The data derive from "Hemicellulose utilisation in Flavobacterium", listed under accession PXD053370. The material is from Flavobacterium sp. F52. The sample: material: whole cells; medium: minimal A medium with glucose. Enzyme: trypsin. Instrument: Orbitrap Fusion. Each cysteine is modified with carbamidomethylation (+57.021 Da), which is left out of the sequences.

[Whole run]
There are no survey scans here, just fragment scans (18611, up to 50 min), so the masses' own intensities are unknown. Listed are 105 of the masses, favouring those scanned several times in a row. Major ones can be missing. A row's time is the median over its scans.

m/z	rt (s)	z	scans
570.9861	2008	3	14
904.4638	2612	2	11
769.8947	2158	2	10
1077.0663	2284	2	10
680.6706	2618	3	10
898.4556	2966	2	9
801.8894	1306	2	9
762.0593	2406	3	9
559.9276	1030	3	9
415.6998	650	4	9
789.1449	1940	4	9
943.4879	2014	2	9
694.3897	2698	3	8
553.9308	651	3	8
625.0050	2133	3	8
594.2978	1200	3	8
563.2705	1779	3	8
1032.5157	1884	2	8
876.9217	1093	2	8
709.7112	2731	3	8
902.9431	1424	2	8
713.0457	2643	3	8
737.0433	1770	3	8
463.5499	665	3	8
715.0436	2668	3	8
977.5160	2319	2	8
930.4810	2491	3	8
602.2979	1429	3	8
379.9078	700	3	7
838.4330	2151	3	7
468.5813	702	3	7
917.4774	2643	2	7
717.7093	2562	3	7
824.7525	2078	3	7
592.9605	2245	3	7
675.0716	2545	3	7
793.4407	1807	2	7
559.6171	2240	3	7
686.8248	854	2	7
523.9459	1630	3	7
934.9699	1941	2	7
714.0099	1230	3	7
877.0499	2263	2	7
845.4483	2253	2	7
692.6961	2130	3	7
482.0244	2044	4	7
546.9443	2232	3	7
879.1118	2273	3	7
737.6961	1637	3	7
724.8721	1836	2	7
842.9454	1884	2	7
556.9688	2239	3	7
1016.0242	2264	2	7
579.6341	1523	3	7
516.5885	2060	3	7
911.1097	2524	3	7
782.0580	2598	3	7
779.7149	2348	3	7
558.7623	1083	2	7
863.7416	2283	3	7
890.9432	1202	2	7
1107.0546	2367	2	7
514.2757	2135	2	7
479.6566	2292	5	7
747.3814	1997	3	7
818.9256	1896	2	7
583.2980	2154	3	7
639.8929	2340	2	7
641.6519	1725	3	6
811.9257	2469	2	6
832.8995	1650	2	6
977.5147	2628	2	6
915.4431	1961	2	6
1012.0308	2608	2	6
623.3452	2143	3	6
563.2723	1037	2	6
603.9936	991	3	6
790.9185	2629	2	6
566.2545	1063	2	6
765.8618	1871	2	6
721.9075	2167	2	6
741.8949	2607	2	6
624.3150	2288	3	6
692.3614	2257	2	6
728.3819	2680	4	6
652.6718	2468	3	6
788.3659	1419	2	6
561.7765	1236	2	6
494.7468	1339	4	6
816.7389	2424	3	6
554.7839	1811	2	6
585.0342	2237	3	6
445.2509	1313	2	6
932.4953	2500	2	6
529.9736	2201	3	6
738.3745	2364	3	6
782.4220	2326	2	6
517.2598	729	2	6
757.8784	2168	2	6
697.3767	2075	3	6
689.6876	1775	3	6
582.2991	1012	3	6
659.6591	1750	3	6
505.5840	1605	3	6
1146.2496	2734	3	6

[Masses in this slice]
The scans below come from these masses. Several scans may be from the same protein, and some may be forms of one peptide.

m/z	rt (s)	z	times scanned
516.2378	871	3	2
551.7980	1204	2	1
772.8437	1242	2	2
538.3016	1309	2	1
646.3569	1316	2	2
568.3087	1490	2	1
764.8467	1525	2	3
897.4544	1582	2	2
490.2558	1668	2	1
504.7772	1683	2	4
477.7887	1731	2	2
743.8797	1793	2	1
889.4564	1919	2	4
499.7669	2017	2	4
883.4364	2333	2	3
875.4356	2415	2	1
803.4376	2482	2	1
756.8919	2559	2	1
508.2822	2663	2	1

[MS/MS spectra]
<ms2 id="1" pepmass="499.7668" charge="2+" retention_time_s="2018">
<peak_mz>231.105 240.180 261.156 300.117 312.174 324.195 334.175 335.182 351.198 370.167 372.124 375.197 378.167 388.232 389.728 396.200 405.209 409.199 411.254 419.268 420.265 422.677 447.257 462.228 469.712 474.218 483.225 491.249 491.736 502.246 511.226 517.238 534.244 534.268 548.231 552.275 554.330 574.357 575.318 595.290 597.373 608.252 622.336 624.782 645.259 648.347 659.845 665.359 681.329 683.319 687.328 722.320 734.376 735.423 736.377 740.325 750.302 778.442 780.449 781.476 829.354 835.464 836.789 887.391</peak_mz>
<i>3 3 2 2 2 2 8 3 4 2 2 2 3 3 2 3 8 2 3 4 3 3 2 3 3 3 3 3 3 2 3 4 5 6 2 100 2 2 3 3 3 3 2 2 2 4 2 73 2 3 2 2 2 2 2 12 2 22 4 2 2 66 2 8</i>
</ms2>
Interpretation: YGLIFTER (very high)
Peak identities: 405.209 -> y3 +TER; 552.275 -> y4 +F; 665.359 -> y5 +I; 778.442 -> y6 +L; 389.728 -> y6++; 835.464 -> y7 +G; 334.175 -> b3 +YGL; 447.257 -> b4 +I; 534.268 -> y4-H2O; 491.249 -> precursor-NH3++; 261.156 -> internal IF; 378.167 -> internal FTE

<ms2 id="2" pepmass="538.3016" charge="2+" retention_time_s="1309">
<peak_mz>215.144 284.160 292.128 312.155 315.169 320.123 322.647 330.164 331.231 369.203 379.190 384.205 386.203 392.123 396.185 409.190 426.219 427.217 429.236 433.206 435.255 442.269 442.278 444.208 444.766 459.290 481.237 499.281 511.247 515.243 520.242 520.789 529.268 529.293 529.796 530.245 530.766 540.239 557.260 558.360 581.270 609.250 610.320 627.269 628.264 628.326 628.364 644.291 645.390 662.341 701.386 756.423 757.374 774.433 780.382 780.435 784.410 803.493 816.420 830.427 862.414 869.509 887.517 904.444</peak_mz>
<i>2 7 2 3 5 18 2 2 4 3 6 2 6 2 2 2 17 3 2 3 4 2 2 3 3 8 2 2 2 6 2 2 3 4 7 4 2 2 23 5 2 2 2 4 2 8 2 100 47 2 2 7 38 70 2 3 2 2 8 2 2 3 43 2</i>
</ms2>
Interpretation: STLESVQAIK (very high)
Peak identities: 331.231 -> y3 +AIK; 459.290 -> y4 +Q; 558.360 -> y5 +V; 645.390 -> y6 +S; 774.433 -> y7 +E; 887.517 -> y8 +L; 442.269 -> y4-NH3; 628.364 -> y6-NH3; 756.423 -> y7-H2O; 869.509 -> y8-H2O; 435.255 -> y8-H2O++; 284.160 -> b3-H2O; 529.293 -> precursor-H2O++; 312.155 -> internal LES-H2O; 330.164 -> internal LES; 386.203 -> internal SVQA; 429.236 -> internal LESV; 444.208 -> internal ESVQ
Likely interfering peptide: DGFISMGHGR (2+), giving 320.123 -> b3; 426.219 -> y4; 433.206 -> b4; 520.242 -> b5; 557.260 -> y5; 644.291 -> y6; 757.374 -> y7; 904.444 -> y8

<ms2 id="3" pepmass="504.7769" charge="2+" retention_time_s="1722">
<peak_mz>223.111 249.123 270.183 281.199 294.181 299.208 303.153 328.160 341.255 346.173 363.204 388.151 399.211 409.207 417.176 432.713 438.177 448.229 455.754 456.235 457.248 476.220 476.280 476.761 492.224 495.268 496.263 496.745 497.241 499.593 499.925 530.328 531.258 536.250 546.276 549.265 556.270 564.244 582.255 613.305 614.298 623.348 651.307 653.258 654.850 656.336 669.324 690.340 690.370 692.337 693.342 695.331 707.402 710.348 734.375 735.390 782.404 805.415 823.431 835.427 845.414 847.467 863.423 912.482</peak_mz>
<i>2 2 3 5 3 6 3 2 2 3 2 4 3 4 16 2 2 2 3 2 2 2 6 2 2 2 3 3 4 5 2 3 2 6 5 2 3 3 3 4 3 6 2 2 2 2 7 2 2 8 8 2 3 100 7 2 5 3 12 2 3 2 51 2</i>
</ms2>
Interpretation: GKIPGFDFK (very high)
Peak identities: 294.181 -> y2 +FK; 409.207 -> y3 +D; 556.270 -> y4 +F; 613.305 -> y5 +G; 710.348 -> y6 +P; 823.431 -> y7 +I; 299.208 -> b3 +GKI; 692.337 -> y6-H2O; 805.415 -> y7-H2O; 281.199 -> b3-H2O; 845.414 -> b8-NH3; 496.263 -> precursor-NH3++; 417.176 -> internal PGFD; 564.244 -> internal PGFDF

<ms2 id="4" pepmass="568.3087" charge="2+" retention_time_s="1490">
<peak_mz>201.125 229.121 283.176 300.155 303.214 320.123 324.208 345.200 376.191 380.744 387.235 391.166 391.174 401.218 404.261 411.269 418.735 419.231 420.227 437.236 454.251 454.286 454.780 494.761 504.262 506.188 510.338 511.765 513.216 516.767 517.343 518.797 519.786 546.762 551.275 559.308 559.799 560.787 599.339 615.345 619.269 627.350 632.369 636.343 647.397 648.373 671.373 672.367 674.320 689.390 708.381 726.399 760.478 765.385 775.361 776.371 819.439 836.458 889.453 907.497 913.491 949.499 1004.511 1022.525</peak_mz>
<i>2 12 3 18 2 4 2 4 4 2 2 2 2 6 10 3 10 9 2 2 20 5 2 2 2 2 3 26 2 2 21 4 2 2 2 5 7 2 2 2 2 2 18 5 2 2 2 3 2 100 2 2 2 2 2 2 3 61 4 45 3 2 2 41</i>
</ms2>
Interpretation: IDAFGDITKR (very high)
Peak identities: 303.214 -> y2 +KR; 404.261 -> y3 +T; 517.343 -> y4 +I; 632.369 -> y5 +D; 689.390 -> y6 +G; 345.200 -> y6++; 836.458 -> y7 +F; 418.735 -> y7++; 907.497 -> y8 +A; 454.251 -> y8++; 1022.525 -> y9 +D; 511.765 -> y9++; 229.121 -> b2 +ID; 300.155 -> b3 +A; 619.269 -> b6 +FGD; 387.235 -> y3-NH3; 615.345 -> y5-NH3; 671.373 -> y6-H2O; 672.367 -> y6-NH3; 819.439 -> y7-NH3; 1004.511 -> y9-H2O; 201.125 -> a2; 559.308 -> precursor-H2O++; 559.799 -> precursor-NH3++; 320.123 -> internal FGD

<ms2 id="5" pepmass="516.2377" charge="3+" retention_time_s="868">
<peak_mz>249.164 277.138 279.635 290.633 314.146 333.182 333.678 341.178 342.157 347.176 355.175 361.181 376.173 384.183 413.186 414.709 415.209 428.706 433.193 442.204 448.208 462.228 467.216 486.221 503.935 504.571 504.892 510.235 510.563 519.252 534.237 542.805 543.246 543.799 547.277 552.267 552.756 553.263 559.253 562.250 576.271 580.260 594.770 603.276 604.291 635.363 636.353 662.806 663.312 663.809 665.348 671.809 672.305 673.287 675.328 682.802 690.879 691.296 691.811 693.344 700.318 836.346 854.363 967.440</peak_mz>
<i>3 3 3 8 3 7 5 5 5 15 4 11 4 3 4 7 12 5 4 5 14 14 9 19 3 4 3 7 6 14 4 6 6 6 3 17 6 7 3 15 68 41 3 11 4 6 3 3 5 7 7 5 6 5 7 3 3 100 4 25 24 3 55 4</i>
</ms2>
Interpretation: FGHTHLYDGGTGER (moderate)
Peak identities: 361.181 -> y3 +GER; 462.228 -> y4 +T; 519.252 -> y5 +G; 576.271 -> y6 +G; 691.296 -> y7 +D; 854.363 -> y8 +Y; 967.440 -> y9 +L; 552.756 -> y10++ +H; 603.276 -> y11++ +T; 671.809 -> y12++ +H; 448.208 -> y12+++; 700.318 -> y13++ +G; 467.216 -> y13+++; 342.157 -> b3 +FGH; 580.260 -> b5 +TH; 290.633 -> b5++; 693.344 -> b6 +L; 347.176 -> b6++; 428.706 -> b7++ +Y; 486.221 -> b8++ +D; 543.246 -> b10++ +GG; 559.253 -> y6-NH3; 279.635 -> y6-H2O++; 673.287 -> y7-H2O; 836.346 -> y8-H2O; 594.770 -> y11-NH3++; 662.806 -> y12-H2O++; 691.811 -> y13-NH3++; 562.250 -> b5-H2O; 675.328 -> b6-H2O; 534.237 -> b10-H2O++; 552.267 -> a5; 665.348 -> a6; 510.235 -> precursor-H2O+++; 510.563 -> precursor-NH3+++; 376.173 -> internal HTH; 433.193 -> internal GHTH; 672.305 -> y12++ iso1

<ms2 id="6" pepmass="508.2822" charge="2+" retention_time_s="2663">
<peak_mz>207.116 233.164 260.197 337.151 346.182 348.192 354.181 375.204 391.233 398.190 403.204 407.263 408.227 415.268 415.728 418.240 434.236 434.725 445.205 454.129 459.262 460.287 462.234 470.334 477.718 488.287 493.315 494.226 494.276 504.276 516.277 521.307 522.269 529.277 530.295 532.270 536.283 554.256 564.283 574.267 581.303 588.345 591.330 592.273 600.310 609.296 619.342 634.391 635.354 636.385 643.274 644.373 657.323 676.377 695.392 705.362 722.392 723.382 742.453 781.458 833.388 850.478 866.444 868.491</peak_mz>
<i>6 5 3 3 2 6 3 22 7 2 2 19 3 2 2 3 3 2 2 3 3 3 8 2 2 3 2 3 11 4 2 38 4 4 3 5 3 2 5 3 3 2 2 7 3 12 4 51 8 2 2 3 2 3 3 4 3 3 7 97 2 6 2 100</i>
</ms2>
Interpretation: FSFLNFLK (very high)
Peak identities: 260.197 -> y2 +LK; 407.263 -> y3 +F; 521.307 -> y4 +N; 634.391 -> y5 +L; 781.458 -> y6 +F; 391.233 -> y6++; 868.491 -> y7 +S; 609.296 -> b5; 504.276 -> y4-NH3; 850.478 -> y7-H2O; 592.273 -> b5-NH3; 354.181 -> a3; 581.303 -> a5; 348.192 -> internal SFL; 375.204 -> internal FLN; 462.234 -> internal SFLN; 488.287 -> internal LNFL; 522.269 -> internal FLNF

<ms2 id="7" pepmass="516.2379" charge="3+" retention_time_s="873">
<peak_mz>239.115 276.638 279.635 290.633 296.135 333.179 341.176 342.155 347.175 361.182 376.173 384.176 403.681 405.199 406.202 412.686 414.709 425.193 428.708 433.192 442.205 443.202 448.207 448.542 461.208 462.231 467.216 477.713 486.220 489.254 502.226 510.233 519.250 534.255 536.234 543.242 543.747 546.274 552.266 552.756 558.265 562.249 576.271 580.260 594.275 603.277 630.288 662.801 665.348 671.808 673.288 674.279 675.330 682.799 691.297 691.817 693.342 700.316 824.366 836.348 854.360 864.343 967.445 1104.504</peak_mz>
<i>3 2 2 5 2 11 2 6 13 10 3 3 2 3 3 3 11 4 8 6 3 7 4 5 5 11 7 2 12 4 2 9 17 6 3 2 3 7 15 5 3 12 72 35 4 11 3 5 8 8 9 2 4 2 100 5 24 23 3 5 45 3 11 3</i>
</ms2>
Interpretation: FGHTHLYDGGTGER (moderate)
Peak identities: 361.182 -> y3 +GER; 462.231 -> y4 +T; 519.250 -> y5 +G; 576.271 -> y6 +G; 691.297 -> y7 +D; 854.360 -> y8 +Y; 967.445 -> y9 +L; 1104.504 -> y10 +H; 552.756 -> y10++; 603.277 -> y11++ +T; 671.808 -> y12++ +H; 448.207 -> y12+++; 700.316 -> y13++ +G; 467.216 -> y13+++; 342.155 -> b3 +FGH; 443.202 -> b4 +T; 580.260 -> b5 +H; 290.633 -> b5++; 693.342 -> b6 +L; 347.175 -> b6++; 428.708 -> b7++ +Y; 486.220 -> b8++ +D; 543.242 -> b10++ +GG; 502.226 -> y5-NH3; 558.265 -> y6-H2O; 279.635 -> y6-H2O++; 673.288 -> y7-H2O; 836.348 -> y8-H2O; 543.747 -> y10-H2O++; 594.275 -> y11-H2O++; 662.801 -> y12-H2O++; 425.193 -> b4-H2O; 562.249 -> b5-H2O; 675.330 -> b6-H2O; 552.266 -> a5; 665.348 -> a6; 510.233 -> precursor-H2O+++; 239.115 -> internal HT; 296.135 -> internal GHT; 376.173 -> internal HTH; 433.192 -> internal GHTH; 489.254 -> internal HTHL; 448.542 -> y12+++ iso1

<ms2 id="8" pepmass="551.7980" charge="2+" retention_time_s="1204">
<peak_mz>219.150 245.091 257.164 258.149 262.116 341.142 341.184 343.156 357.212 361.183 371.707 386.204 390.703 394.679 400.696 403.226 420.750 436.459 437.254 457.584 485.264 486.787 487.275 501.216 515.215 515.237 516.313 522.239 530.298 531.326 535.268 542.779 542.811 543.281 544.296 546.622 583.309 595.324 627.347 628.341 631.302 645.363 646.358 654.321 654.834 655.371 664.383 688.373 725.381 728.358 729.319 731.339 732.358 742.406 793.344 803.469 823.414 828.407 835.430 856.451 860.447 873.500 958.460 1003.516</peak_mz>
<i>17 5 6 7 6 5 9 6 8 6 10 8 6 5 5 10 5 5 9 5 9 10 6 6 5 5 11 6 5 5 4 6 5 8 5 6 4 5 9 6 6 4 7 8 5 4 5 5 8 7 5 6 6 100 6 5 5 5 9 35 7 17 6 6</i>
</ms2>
Interpretation: VFNPEIQQK (very high)
Peak identities: 403.226 -> y3 +QQK; 516.313 -> y4 +I; 645.363 -> y5 +E; 742.406 -> y6 +P; 371.707 -> y6++; 856.451 -> y7 +N; 1003.516 -> y8 +F; 361.183 -> b3 +VFN; 386.204 -> y3-NH3; 627.347 -> y5-H2O; 725.381 -> y6-NH3; 219.150 -> a2; 543.281 -> precursor-NH3++; 262.116 -> internal FN; 341.142 -> internal NPE

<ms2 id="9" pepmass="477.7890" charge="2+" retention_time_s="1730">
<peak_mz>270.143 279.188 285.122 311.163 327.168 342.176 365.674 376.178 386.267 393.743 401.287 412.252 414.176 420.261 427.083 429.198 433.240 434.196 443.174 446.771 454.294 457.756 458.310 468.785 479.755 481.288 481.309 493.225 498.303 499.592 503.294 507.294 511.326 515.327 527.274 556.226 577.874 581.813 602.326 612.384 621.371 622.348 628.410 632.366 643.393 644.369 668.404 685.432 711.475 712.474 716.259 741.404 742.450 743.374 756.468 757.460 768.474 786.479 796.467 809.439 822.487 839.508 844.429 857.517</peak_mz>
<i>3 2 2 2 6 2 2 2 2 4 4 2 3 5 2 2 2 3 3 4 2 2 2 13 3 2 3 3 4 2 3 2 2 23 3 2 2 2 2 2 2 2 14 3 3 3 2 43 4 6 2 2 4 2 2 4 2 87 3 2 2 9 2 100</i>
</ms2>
Interpretation: PATGLNILR (high)
Peak identities: 401.287 -> y3 +ILR; 515.327 -> y4 +N; 628.410 -> y5 +L; 685.432 -> y6 +G; 786.479 -> y7 +T; 393.743 -> y7++; 857.517 -> y8 +A; 270.143 -> b3 +PAT; 327.168 -> b4 +G; 498.303 -> y4-NH3; 668.404 -> y6-NH3; 768.474 -> y7-H2O; 839.508 -> y8-H2O; 420.261 -> y8-H2O++; 468.785 -> precursor-H2O++

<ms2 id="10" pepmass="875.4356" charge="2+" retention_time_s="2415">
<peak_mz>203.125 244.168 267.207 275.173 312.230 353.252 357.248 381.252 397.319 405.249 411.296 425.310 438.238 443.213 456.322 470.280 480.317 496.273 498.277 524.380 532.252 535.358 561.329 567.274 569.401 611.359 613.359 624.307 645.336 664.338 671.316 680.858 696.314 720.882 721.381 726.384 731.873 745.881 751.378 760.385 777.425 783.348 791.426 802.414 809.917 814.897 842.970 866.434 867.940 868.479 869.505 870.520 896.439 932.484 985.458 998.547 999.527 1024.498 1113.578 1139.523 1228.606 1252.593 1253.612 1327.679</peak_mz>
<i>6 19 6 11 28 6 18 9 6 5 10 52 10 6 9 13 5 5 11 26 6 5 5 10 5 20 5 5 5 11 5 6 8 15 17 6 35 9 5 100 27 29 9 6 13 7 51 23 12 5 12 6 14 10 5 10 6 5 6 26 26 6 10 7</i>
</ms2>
Interpretation: MVGPIIDQLSEEYAGK (very high)
Peak identities: 275.173 -> y3 +AGK; 438.238 -> y4 +Y; 567.274 -> y5 +E; 696.314 -> y6 +E; 783.348 -> y7 +S; 896.439 -> y8 +L; 1024.498 -> y9 +Q; 1139.523 -> y10 +D; 1252.593 -> y11 +I; 731.873 -> y13++ +PI; 760.385 -> y14++ +G; 809.917 -> y15++ +V; 498.277 -> b5; 611.359 -> b6 +I; 726.384 -> b7 +D; 751.378 -> y14-H2O++; 470.280 -> a5; 866.434 -> precursor-H2O++; 381.252 -> internal GPII

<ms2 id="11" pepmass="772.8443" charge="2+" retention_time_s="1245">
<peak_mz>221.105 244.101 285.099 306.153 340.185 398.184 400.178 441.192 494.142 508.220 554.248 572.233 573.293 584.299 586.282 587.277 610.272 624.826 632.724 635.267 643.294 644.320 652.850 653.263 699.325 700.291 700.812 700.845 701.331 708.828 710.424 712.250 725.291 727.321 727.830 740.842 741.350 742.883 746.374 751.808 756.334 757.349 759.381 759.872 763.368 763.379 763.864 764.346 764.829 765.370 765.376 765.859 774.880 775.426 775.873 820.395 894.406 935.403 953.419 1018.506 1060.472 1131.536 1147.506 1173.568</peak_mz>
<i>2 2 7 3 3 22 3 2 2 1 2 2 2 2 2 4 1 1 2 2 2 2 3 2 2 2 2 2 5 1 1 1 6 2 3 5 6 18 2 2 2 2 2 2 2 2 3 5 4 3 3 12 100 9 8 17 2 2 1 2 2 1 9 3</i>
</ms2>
Interpretation: M[+15.9949]HIPDDPHFYEK (very high)
Peak identities: 586.282 -> y4; 820.395 -> y6 +PH; 1147.506 -> y9 +PDD; 699.325 -> y11++ +HI; 285.099 -> b2 +M[+15.9949]H; 398.184 -> b3 +I; 610.272 -> b5 +PD; 725.291 -> b6 +D; 635.267 -> b10++; 221.105 -> b2-CH4SO; 740.842 -> precursor-CH4SO++; 741.350 -> precursor-CH4SO++ iso1

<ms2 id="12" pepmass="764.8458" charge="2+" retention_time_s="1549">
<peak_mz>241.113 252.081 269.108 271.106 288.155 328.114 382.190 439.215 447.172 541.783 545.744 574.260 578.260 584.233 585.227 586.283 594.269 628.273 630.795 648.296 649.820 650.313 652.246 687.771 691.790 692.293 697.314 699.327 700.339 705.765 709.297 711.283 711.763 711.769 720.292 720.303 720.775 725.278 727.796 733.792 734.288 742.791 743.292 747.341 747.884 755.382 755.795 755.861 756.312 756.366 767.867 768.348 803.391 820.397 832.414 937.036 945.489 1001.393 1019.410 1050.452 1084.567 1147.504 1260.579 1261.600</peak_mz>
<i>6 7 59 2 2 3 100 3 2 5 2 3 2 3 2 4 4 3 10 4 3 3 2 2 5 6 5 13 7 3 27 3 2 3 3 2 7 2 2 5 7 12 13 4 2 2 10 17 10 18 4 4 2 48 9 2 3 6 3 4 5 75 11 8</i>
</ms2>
Compared with scan 11, this peptide measures about 16.00 Da lighter. The peaks in common include that scan's y4, y6, y9 and y11++. Shifted by that mass: that scan's b2 to 269.108, b3 to 382.190, b5 to 594.269, b6 to 709.297.
Interpretation: MHIPDDPHFYEK (very high)
Peak identities: 439.215 -> y3 +YEK; 586.283 -> y4 +F; 820.397 -> y6 +PH; 1050.452 -> y8 +DD; 1147.504 -> y9 +P; 574.260 -> y9++; 1260.579 -> y10 +I; 630.795 -> y10++; 699.327 -> y11++ +H; 269.108 -> b2 +MH; 382.190 -> b3 +I; 594.269 -> b5 +PD; 709.297 -> b6 +D; 545.744 -> b9++ +PHF; 691.790 -> b11++ +YE; 241.113 -> a2; 328.114 -> internal PDD; 692.293 -> b11++ iso1

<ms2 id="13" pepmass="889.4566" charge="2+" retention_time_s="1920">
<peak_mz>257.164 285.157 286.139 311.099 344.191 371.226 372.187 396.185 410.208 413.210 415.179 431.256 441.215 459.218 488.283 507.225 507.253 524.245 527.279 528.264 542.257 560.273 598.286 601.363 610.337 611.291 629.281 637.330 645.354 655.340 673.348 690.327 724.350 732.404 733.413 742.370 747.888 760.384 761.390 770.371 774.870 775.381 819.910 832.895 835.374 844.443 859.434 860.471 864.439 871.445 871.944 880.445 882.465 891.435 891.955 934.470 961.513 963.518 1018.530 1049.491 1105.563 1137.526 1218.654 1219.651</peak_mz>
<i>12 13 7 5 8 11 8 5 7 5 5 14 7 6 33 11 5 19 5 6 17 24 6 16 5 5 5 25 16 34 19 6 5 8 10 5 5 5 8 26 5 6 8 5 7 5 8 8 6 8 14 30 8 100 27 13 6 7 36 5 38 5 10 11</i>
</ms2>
Interpretation: GGGLSSTISGTQMLGGVQK (very high)
Peak identities: 431.256 -> y4; 488.283 -> y5 +G; 601.363 -> y6 +L; 732.404 -> y7 +M; 860.471 -> y8 +Q; 961.513 -> y9 +T; 1018.530 -> y10 +G; 1105.563 -> y11 +S; 1218.654 -> y12 +I; 285.157 -> b4; 372.187 -> b5 +S; 459.218 -> b6 +S; 560.273 -> b7 +T; 673.348 -> b8 +I; 760.384 -> b9 +S; 441.215 -> b6-H2O; 542.257 -> b7-H2O; 655.340 -> b8-H2O; 742.370 -> b9-H2O; 344.191 -> a5; 645.354 -> a8; 880.445 -> precursor-H2O++; 1219.651 -> y12 iso1

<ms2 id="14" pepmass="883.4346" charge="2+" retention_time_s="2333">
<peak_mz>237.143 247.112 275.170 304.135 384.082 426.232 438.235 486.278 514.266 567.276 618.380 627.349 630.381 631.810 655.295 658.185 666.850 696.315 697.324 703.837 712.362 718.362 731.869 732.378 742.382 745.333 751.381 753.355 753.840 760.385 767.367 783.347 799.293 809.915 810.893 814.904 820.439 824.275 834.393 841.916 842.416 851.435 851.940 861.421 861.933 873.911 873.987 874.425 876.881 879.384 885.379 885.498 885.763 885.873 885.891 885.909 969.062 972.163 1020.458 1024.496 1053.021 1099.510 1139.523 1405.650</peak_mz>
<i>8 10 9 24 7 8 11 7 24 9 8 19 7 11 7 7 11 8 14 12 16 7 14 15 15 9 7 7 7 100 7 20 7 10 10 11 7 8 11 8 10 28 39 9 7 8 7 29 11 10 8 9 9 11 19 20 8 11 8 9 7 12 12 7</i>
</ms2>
Compared with scan 10, the neutral mass is about 16.00 Da heavier. Recurring here: that scan's y5, y6, y7, y9, y10, y13++, y14++ and y15++. Moved by the same mass: scan 10's b5 to 514.266, b6 to 627.349, b7 to 742.382.
Interpretation: M[+15.9949]VGPIIDQLSEEYAGK (very high)
Peak identities: 275.170 -> y3 +AGK; 438.235 -> y4 +Y; 567.276 -> y5 +E; 696.315 -> y6 +E; 783.347 -> y7 +S; 1024.496 -> y9 +QL; 1139.523 -> y10 +D; 731.869 -> y13++ +PII; 760.385 -> y14++ +G; 809.915 -> y15++ +V; 247.112 -> b2 +M[+15.9949]V; 304.135 -> b3 +G; 514.266 -> b5 +PI; 627.349 -> b6 +I; 742.382 -> b7 +D; 751.381 -> y14-H2O++; 851.435 -> precursor-CH4SO++; 874.425 -> precursor-H2O++; 732.378 -> y13++ iso1; 851.940 -> precursor-CH4SO++ iso1

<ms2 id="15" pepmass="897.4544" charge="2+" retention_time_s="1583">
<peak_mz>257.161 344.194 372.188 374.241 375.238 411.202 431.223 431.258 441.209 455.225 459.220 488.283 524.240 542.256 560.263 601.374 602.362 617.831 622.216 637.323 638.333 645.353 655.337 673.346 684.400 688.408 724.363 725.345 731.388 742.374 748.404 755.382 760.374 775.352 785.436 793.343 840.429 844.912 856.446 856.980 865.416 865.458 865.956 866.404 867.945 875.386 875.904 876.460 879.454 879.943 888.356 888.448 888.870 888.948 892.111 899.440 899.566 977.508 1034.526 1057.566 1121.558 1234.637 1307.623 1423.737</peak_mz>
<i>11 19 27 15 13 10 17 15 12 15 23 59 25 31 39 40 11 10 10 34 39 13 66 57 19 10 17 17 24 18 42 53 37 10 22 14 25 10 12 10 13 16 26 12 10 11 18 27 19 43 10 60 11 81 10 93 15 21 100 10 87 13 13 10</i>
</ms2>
Compared with scan 13, the neutral mass is about 16.00 Da heavier. Shared peaks include that scan's b5, b6, b7, b8, b9, y4, y5 and y6. Shifted by that mass: scan 13's y7 to 748.404, y8 to 876.460, y9 to 977.508, y10 to 1034.526, y11 to 1121.558.
Interpretation: GGGLSSTISGTQM[+15.9949]LGGVQK (very high)
Peak identities: 374.241 -> y3 +VQK; 431.258 -> y4 +G; 488.283 -> y5 +G; 601.374 -> y6 +L; 748.404 -> y7 +M[+15.9949]; 876.460 -> y8 +Q; 977.508 -> y9 +T; 1034.526 -> y10 +G; 1121.558 -> y11 +S; 1234.637 -> y12 +I; 617.831 -> y12++; 755.382 -> y15++ +SST; 840.429 -> y17++ +GL; 372.188 -> b5; 459.220 -> b6 +S; 560.263 -> b7 +T; 673.346 -> b8 +I; 760.374 -> b9 +S; 257.161 -> y2-H2O; 684.400 -> y7-CH4SO; 731.388 -> y7-NH3; 1057.566 -> y11-CH4SO; 441.209 -> b6-H2O; 542.256 -> b7-H2O; 655.337 -> b8-H2O; 742.374 -> b9-H2O; 344.194 -> a5; 431.223 -> a6; 645.353 -> a8; 865.458 -> precursor-CH4SO++; 888.448 -> precursor-H2O++; 888.948 -> precursor-NH3++; 865.956 -> precursor-CH4SO++ iso1

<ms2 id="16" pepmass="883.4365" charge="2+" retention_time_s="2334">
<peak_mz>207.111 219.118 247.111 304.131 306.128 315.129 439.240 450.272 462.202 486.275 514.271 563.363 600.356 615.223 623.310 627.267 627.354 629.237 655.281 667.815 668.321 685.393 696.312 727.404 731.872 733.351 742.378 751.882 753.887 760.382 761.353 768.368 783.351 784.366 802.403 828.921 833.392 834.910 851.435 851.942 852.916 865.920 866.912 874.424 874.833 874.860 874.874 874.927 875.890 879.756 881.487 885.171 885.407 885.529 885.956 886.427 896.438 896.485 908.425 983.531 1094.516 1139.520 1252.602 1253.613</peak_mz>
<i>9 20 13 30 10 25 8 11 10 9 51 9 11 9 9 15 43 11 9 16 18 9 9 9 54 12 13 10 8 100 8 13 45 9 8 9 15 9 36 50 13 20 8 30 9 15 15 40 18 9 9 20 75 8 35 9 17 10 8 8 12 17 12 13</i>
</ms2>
The same precursor as scan 14 and at about the same time. The peaks in common include that scan's b5, b6, b7, y6, y7, y10, y13++ and y14++.
Interpretation: M[+15.9949]VGPIIDQLSEEYAGK (very high)
Peak identities: 696.312 -> y6; 783.351 -> y7 +S; 896.438 -> y8 +L; 1139.520 -> y10 +DQ; 1252.602 -> y11 +I; 731.872 -> y13++ +PI; 760.382 -> y14++ +G; 247.111 -> b2 +M[+15.9949]V; 304.131 -> b3 +G; 514.271 -> b5 +PI; 627.354 -> b6 +I; 742.378 -> b7 +D; 983.531 -> b9 +QL; 751.882 -> y14-NH3++; 450.272 -> b5-CH4SO; 219.118 -> a2; 486.275 -> a5; 851.435 -> precursor-CH4SO++; 874.424 -> precursor-H2O++; 874.927 -> precursor-NH3++; 851.942 -> precursor-CH4SO++ iso1; 1253.613 -> y11 iso1

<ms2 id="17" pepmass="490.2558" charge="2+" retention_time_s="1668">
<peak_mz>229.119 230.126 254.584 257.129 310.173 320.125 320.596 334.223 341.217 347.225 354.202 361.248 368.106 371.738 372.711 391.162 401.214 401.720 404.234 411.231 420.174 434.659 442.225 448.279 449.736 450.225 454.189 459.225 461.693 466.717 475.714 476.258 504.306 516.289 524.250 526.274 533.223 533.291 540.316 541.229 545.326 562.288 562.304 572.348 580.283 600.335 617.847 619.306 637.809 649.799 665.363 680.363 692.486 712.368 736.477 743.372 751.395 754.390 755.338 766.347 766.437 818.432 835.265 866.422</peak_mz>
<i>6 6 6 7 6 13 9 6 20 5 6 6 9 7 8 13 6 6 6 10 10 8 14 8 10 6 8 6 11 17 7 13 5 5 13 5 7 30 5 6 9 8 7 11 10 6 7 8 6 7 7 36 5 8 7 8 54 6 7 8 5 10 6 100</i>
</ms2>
Relative to scan 4, the neutral mass is about 156.11 Da lighter. Shared peaks include that scan's b2. Shifted by that mass: that scan's y6 to 533.291 (y5 here), y7 to 680.363 (y6 here), y8 to 751.395 (y7 here), y9 to 866.422 (y8 here).
Interpretation: IDAFGDITK (very high)
Peak identities: 361.248 -> y3 +ITK; 533.291 -> y5 +GD; 680.363 -> y6 +F; 751.395 -> y7 +A; 866.422 -> y8 +D; 229.119 -> b2 +ID; 230.126 -> y4-NH3++; 320.125 -> internal FGD; 391.162 -> internal DAFG

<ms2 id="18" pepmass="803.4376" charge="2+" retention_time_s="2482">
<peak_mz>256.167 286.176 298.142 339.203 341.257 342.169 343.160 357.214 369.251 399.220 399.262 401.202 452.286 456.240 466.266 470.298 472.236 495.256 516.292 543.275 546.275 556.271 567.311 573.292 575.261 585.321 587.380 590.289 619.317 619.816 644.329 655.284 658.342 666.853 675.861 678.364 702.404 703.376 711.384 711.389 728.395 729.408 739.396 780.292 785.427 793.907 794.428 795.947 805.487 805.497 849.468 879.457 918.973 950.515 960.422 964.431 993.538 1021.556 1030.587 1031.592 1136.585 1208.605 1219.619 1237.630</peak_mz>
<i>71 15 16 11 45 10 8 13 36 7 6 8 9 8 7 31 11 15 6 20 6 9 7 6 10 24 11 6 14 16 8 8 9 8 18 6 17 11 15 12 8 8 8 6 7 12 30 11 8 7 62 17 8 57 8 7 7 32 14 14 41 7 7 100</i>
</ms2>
Interpretation: ALAITDATFDEVVLK (very high)
Peak identities: 587.380 -> y5; 702.404 -> y6 +D; 849.468 -> y7 +F; 950.515 -> y8 +T; 1021.556 -> y9 +A; 1136.585 -> y10 +D; 1237.630 -> y11 +T; 619.317 -> y11++; 675.861 -> y12++ +I; 711.384 -> y13++ +A; 256.167 -> b3 +ALA; 369.251 -> b4 +I; 470.298 -> b5 +T; 585.321 -> b6 +D; 341.257 -> y3-H2O; 1219.619 -> y11-H2O; 666.853 -> y12-H2O++; 452.286 -> b5-H2O; 567.311 -> b6-H2O; 739.396 -> b8-H2O; 794.428 -> precursor-H2O++; 286.176 -> internal AIT; 399.262 -> internal LAIT; 401.202 -> internal AITD; 619.816 -> y11++ iso1

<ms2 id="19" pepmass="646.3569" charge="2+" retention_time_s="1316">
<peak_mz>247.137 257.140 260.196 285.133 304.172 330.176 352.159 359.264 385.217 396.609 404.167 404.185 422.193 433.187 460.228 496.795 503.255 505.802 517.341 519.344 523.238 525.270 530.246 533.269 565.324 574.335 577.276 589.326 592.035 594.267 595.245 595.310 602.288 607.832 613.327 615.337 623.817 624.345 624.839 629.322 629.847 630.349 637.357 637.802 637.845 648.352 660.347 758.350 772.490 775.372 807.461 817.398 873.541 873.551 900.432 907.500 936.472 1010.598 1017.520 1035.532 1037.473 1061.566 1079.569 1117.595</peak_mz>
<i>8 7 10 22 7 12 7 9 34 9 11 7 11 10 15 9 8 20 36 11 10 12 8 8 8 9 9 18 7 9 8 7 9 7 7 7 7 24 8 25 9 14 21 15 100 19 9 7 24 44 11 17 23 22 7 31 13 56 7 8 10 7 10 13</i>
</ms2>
Compared with scan 4, this peptide measures about 156.10 Da heavier. The peaks in common include that scan's y4 and y8. Shifted by that mass: that scan's b2 to 385.217 (b3 here), b6 to 775.372 (b7 here).
Interpretation: RIDAFGDITKR (high)
Peak identities: 517.341 -> y4; 907.500 -> y8; 385.217 -> b3 +RID; 660.347 -> b6 +AFG; 775.372 -> b7 +D; 1117.595 -> b10 +ITK; 615.337 -> y5-NH3; 503.255 -> y9-NH3++; 758.350 -> b7-NH3; 637.357 -> precursor-H2O++; 637.845 -> precursor-NH3++

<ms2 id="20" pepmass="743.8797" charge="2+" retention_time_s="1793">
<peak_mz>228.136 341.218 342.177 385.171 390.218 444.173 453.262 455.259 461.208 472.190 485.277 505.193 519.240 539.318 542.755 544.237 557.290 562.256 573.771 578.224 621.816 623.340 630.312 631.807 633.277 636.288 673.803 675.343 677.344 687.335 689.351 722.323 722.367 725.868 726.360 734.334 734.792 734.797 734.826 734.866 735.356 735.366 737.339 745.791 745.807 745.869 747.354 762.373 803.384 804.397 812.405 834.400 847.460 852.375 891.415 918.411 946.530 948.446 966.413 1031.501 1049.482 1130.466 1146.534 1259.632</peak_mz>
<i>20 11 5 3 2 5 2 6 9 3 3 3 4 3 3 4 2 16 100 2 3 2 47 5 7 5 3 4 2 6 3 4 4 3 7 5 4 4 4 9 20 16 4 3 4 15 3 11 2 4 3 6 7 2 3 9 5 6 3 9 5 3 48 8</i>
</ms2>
Interpretation: LNLPTGESLTGNDR (very high)
Peak identities: 461.208 -> y4; 562.256 -> y5 +T; 675.343 -> y6 +L; 762.373 -> y7 +S; 891.415 -> y8 +E; 948.446 -> y9 +G; 1049.482 -> y10 +T; 1146.534 -> y11 +P; 573.771 -> y11++; 1259.632 -> y12 +L; 630.312 -> y12++; 687.335 -> y13++ +N; 228.136 -> b2 +LN; 341.218 -> b3 +L; 539.318 -> b5 +PT; 812.405 -> b8 +GES; 734.866 -> precursor-H2O++; 735.366 -> precursor-NH3++; 385.171 -> internal PTGE

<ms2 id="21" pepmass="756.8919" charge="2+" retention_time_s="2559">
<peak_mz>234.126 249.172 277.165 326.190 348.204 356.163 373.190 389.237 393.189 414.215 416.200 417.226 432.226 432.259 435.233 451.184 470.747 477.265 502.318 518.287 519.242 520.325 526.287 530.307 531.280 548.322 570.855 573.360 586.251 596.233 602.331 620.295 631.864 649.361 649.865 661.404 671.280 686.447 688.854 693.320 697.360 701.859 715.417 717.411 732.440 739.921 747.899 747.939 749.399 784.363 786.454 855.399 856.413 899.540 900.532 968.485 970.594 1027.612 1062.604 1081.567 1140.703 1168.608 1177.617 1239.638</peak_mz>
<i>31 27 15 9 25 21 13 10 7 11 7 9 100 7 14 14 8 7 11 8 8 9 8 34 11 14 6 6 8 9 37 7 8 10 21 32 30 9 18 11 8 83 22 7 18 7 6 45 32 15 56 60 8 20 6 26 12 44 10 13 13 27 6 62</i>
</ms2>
Interpretation: STFDYLALGIPMGK (very high)
Peak identities: 432.226 -> y4; 602.331 -> y6 +GI; 715.417 -> y7 +L; 786.454 -> y8 +A; 899.540 -> y9 +L; 1062.604 -> y10 +Y; 1177.617 -> y11 +D; 451.184 -> b4; 968.485 -> b9; 1081.567 -> b10 +I; 414.215 -> y4-H2O; 596.233 -> b5-H2O; 747.899 -> precursor-H2O++

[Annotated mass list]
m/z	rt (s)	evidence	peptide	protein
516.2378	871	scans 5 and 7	FGHTHLYDGGTGER (uncertain)	-
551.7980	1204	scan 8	VFNPEIQQK	-
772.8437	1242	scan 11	M[+15.9949]HIPDDPHFYEK	N-carbamoylputrescine amidase (A0ABY0LRG4)
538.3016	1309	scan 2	STLESVQAIK	-
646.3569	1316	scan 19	RIDAFGDITKR	N-carbamoylputrescine amidase (A0ABY0LRG4)
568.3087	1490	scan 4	IDAFGDITKR	N-carbamoylputrescine amidase (A0ABY0LRG4)
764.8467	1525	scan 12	MHIPDDPHFYEK	N-carbamoylputrescine amidase (A0ABY0LRG4)
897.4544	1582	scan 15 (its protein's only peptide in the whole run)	GGGLSSTISGTQM[+15.9949]LGGVQK	Protein-export membrane protein SecG (A0AAC9CY70) (rests on one peptide)
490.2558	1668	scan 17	IDAFGDITK	N-carbamoylputrescine amidase (A0ABY0LRG4)
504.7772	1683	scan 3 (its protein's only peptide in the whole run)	GKIPGFDFK	Chalcone-flavanone isomerase (A0A444VWL7) (rests on one peptide)
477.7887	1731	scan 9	PATGLNILR	-
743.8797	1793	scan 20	LNLPTGESLTGNDR	Peptidase M23B (A0A444W0J6)
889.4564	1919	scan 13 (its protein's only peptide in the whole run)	GGGLSSTISGTQMLGGVQK	Protein-export membrane protein SecG (A0AAC9CY70) (rests on one peptide)
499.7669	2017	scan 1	YGLIFTER	Peptidase M23B (A0A444W0J6)
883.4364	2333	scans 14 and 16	M[+15.9949]VGPIIDQLSEEYAGK	Thioredoxin (A0A1G5B8V9)
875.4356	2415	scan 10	MVGPIIDQLSEEYAGK	Thioredoxin (A0A1G5B8V9)
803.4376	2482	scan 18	ALAITDATFDEVVLK	Thioredoxin (A0A1G5B8V9)
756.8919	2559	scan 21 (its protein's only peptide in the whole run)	STFDYLALGIPMGK	Putative outer membrane protein (A0A444W2V5) (rests on one peptide)
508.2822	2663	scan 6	FSFLNFLK	-

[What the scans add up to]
- Scans 1 and 20: 2 peptides of Peptidase M23B (NU08_1719, A0A444W0J6, Flavobacterium anhuiense). These scans cover residues 188-195 and 373-386 of its 406 residues.
- Scans 4, 11, 12, 17 and 19: 4 peptides of N-carbamoylputrescine amidase (SAMN02927916_2465, A0ABY0LRG4, Flavobacterium anhuiense). These scans cover residues 126-137 and 289-299 of its 303 residues.
- Scans 10, 14, 16 and 18: 2 peptides of Thioredoxin (trxA_2, A0A1G5B8V9, Flavobacterium anhuiense). These scans cover residues 2-16 and 35-50 of its 105 residues.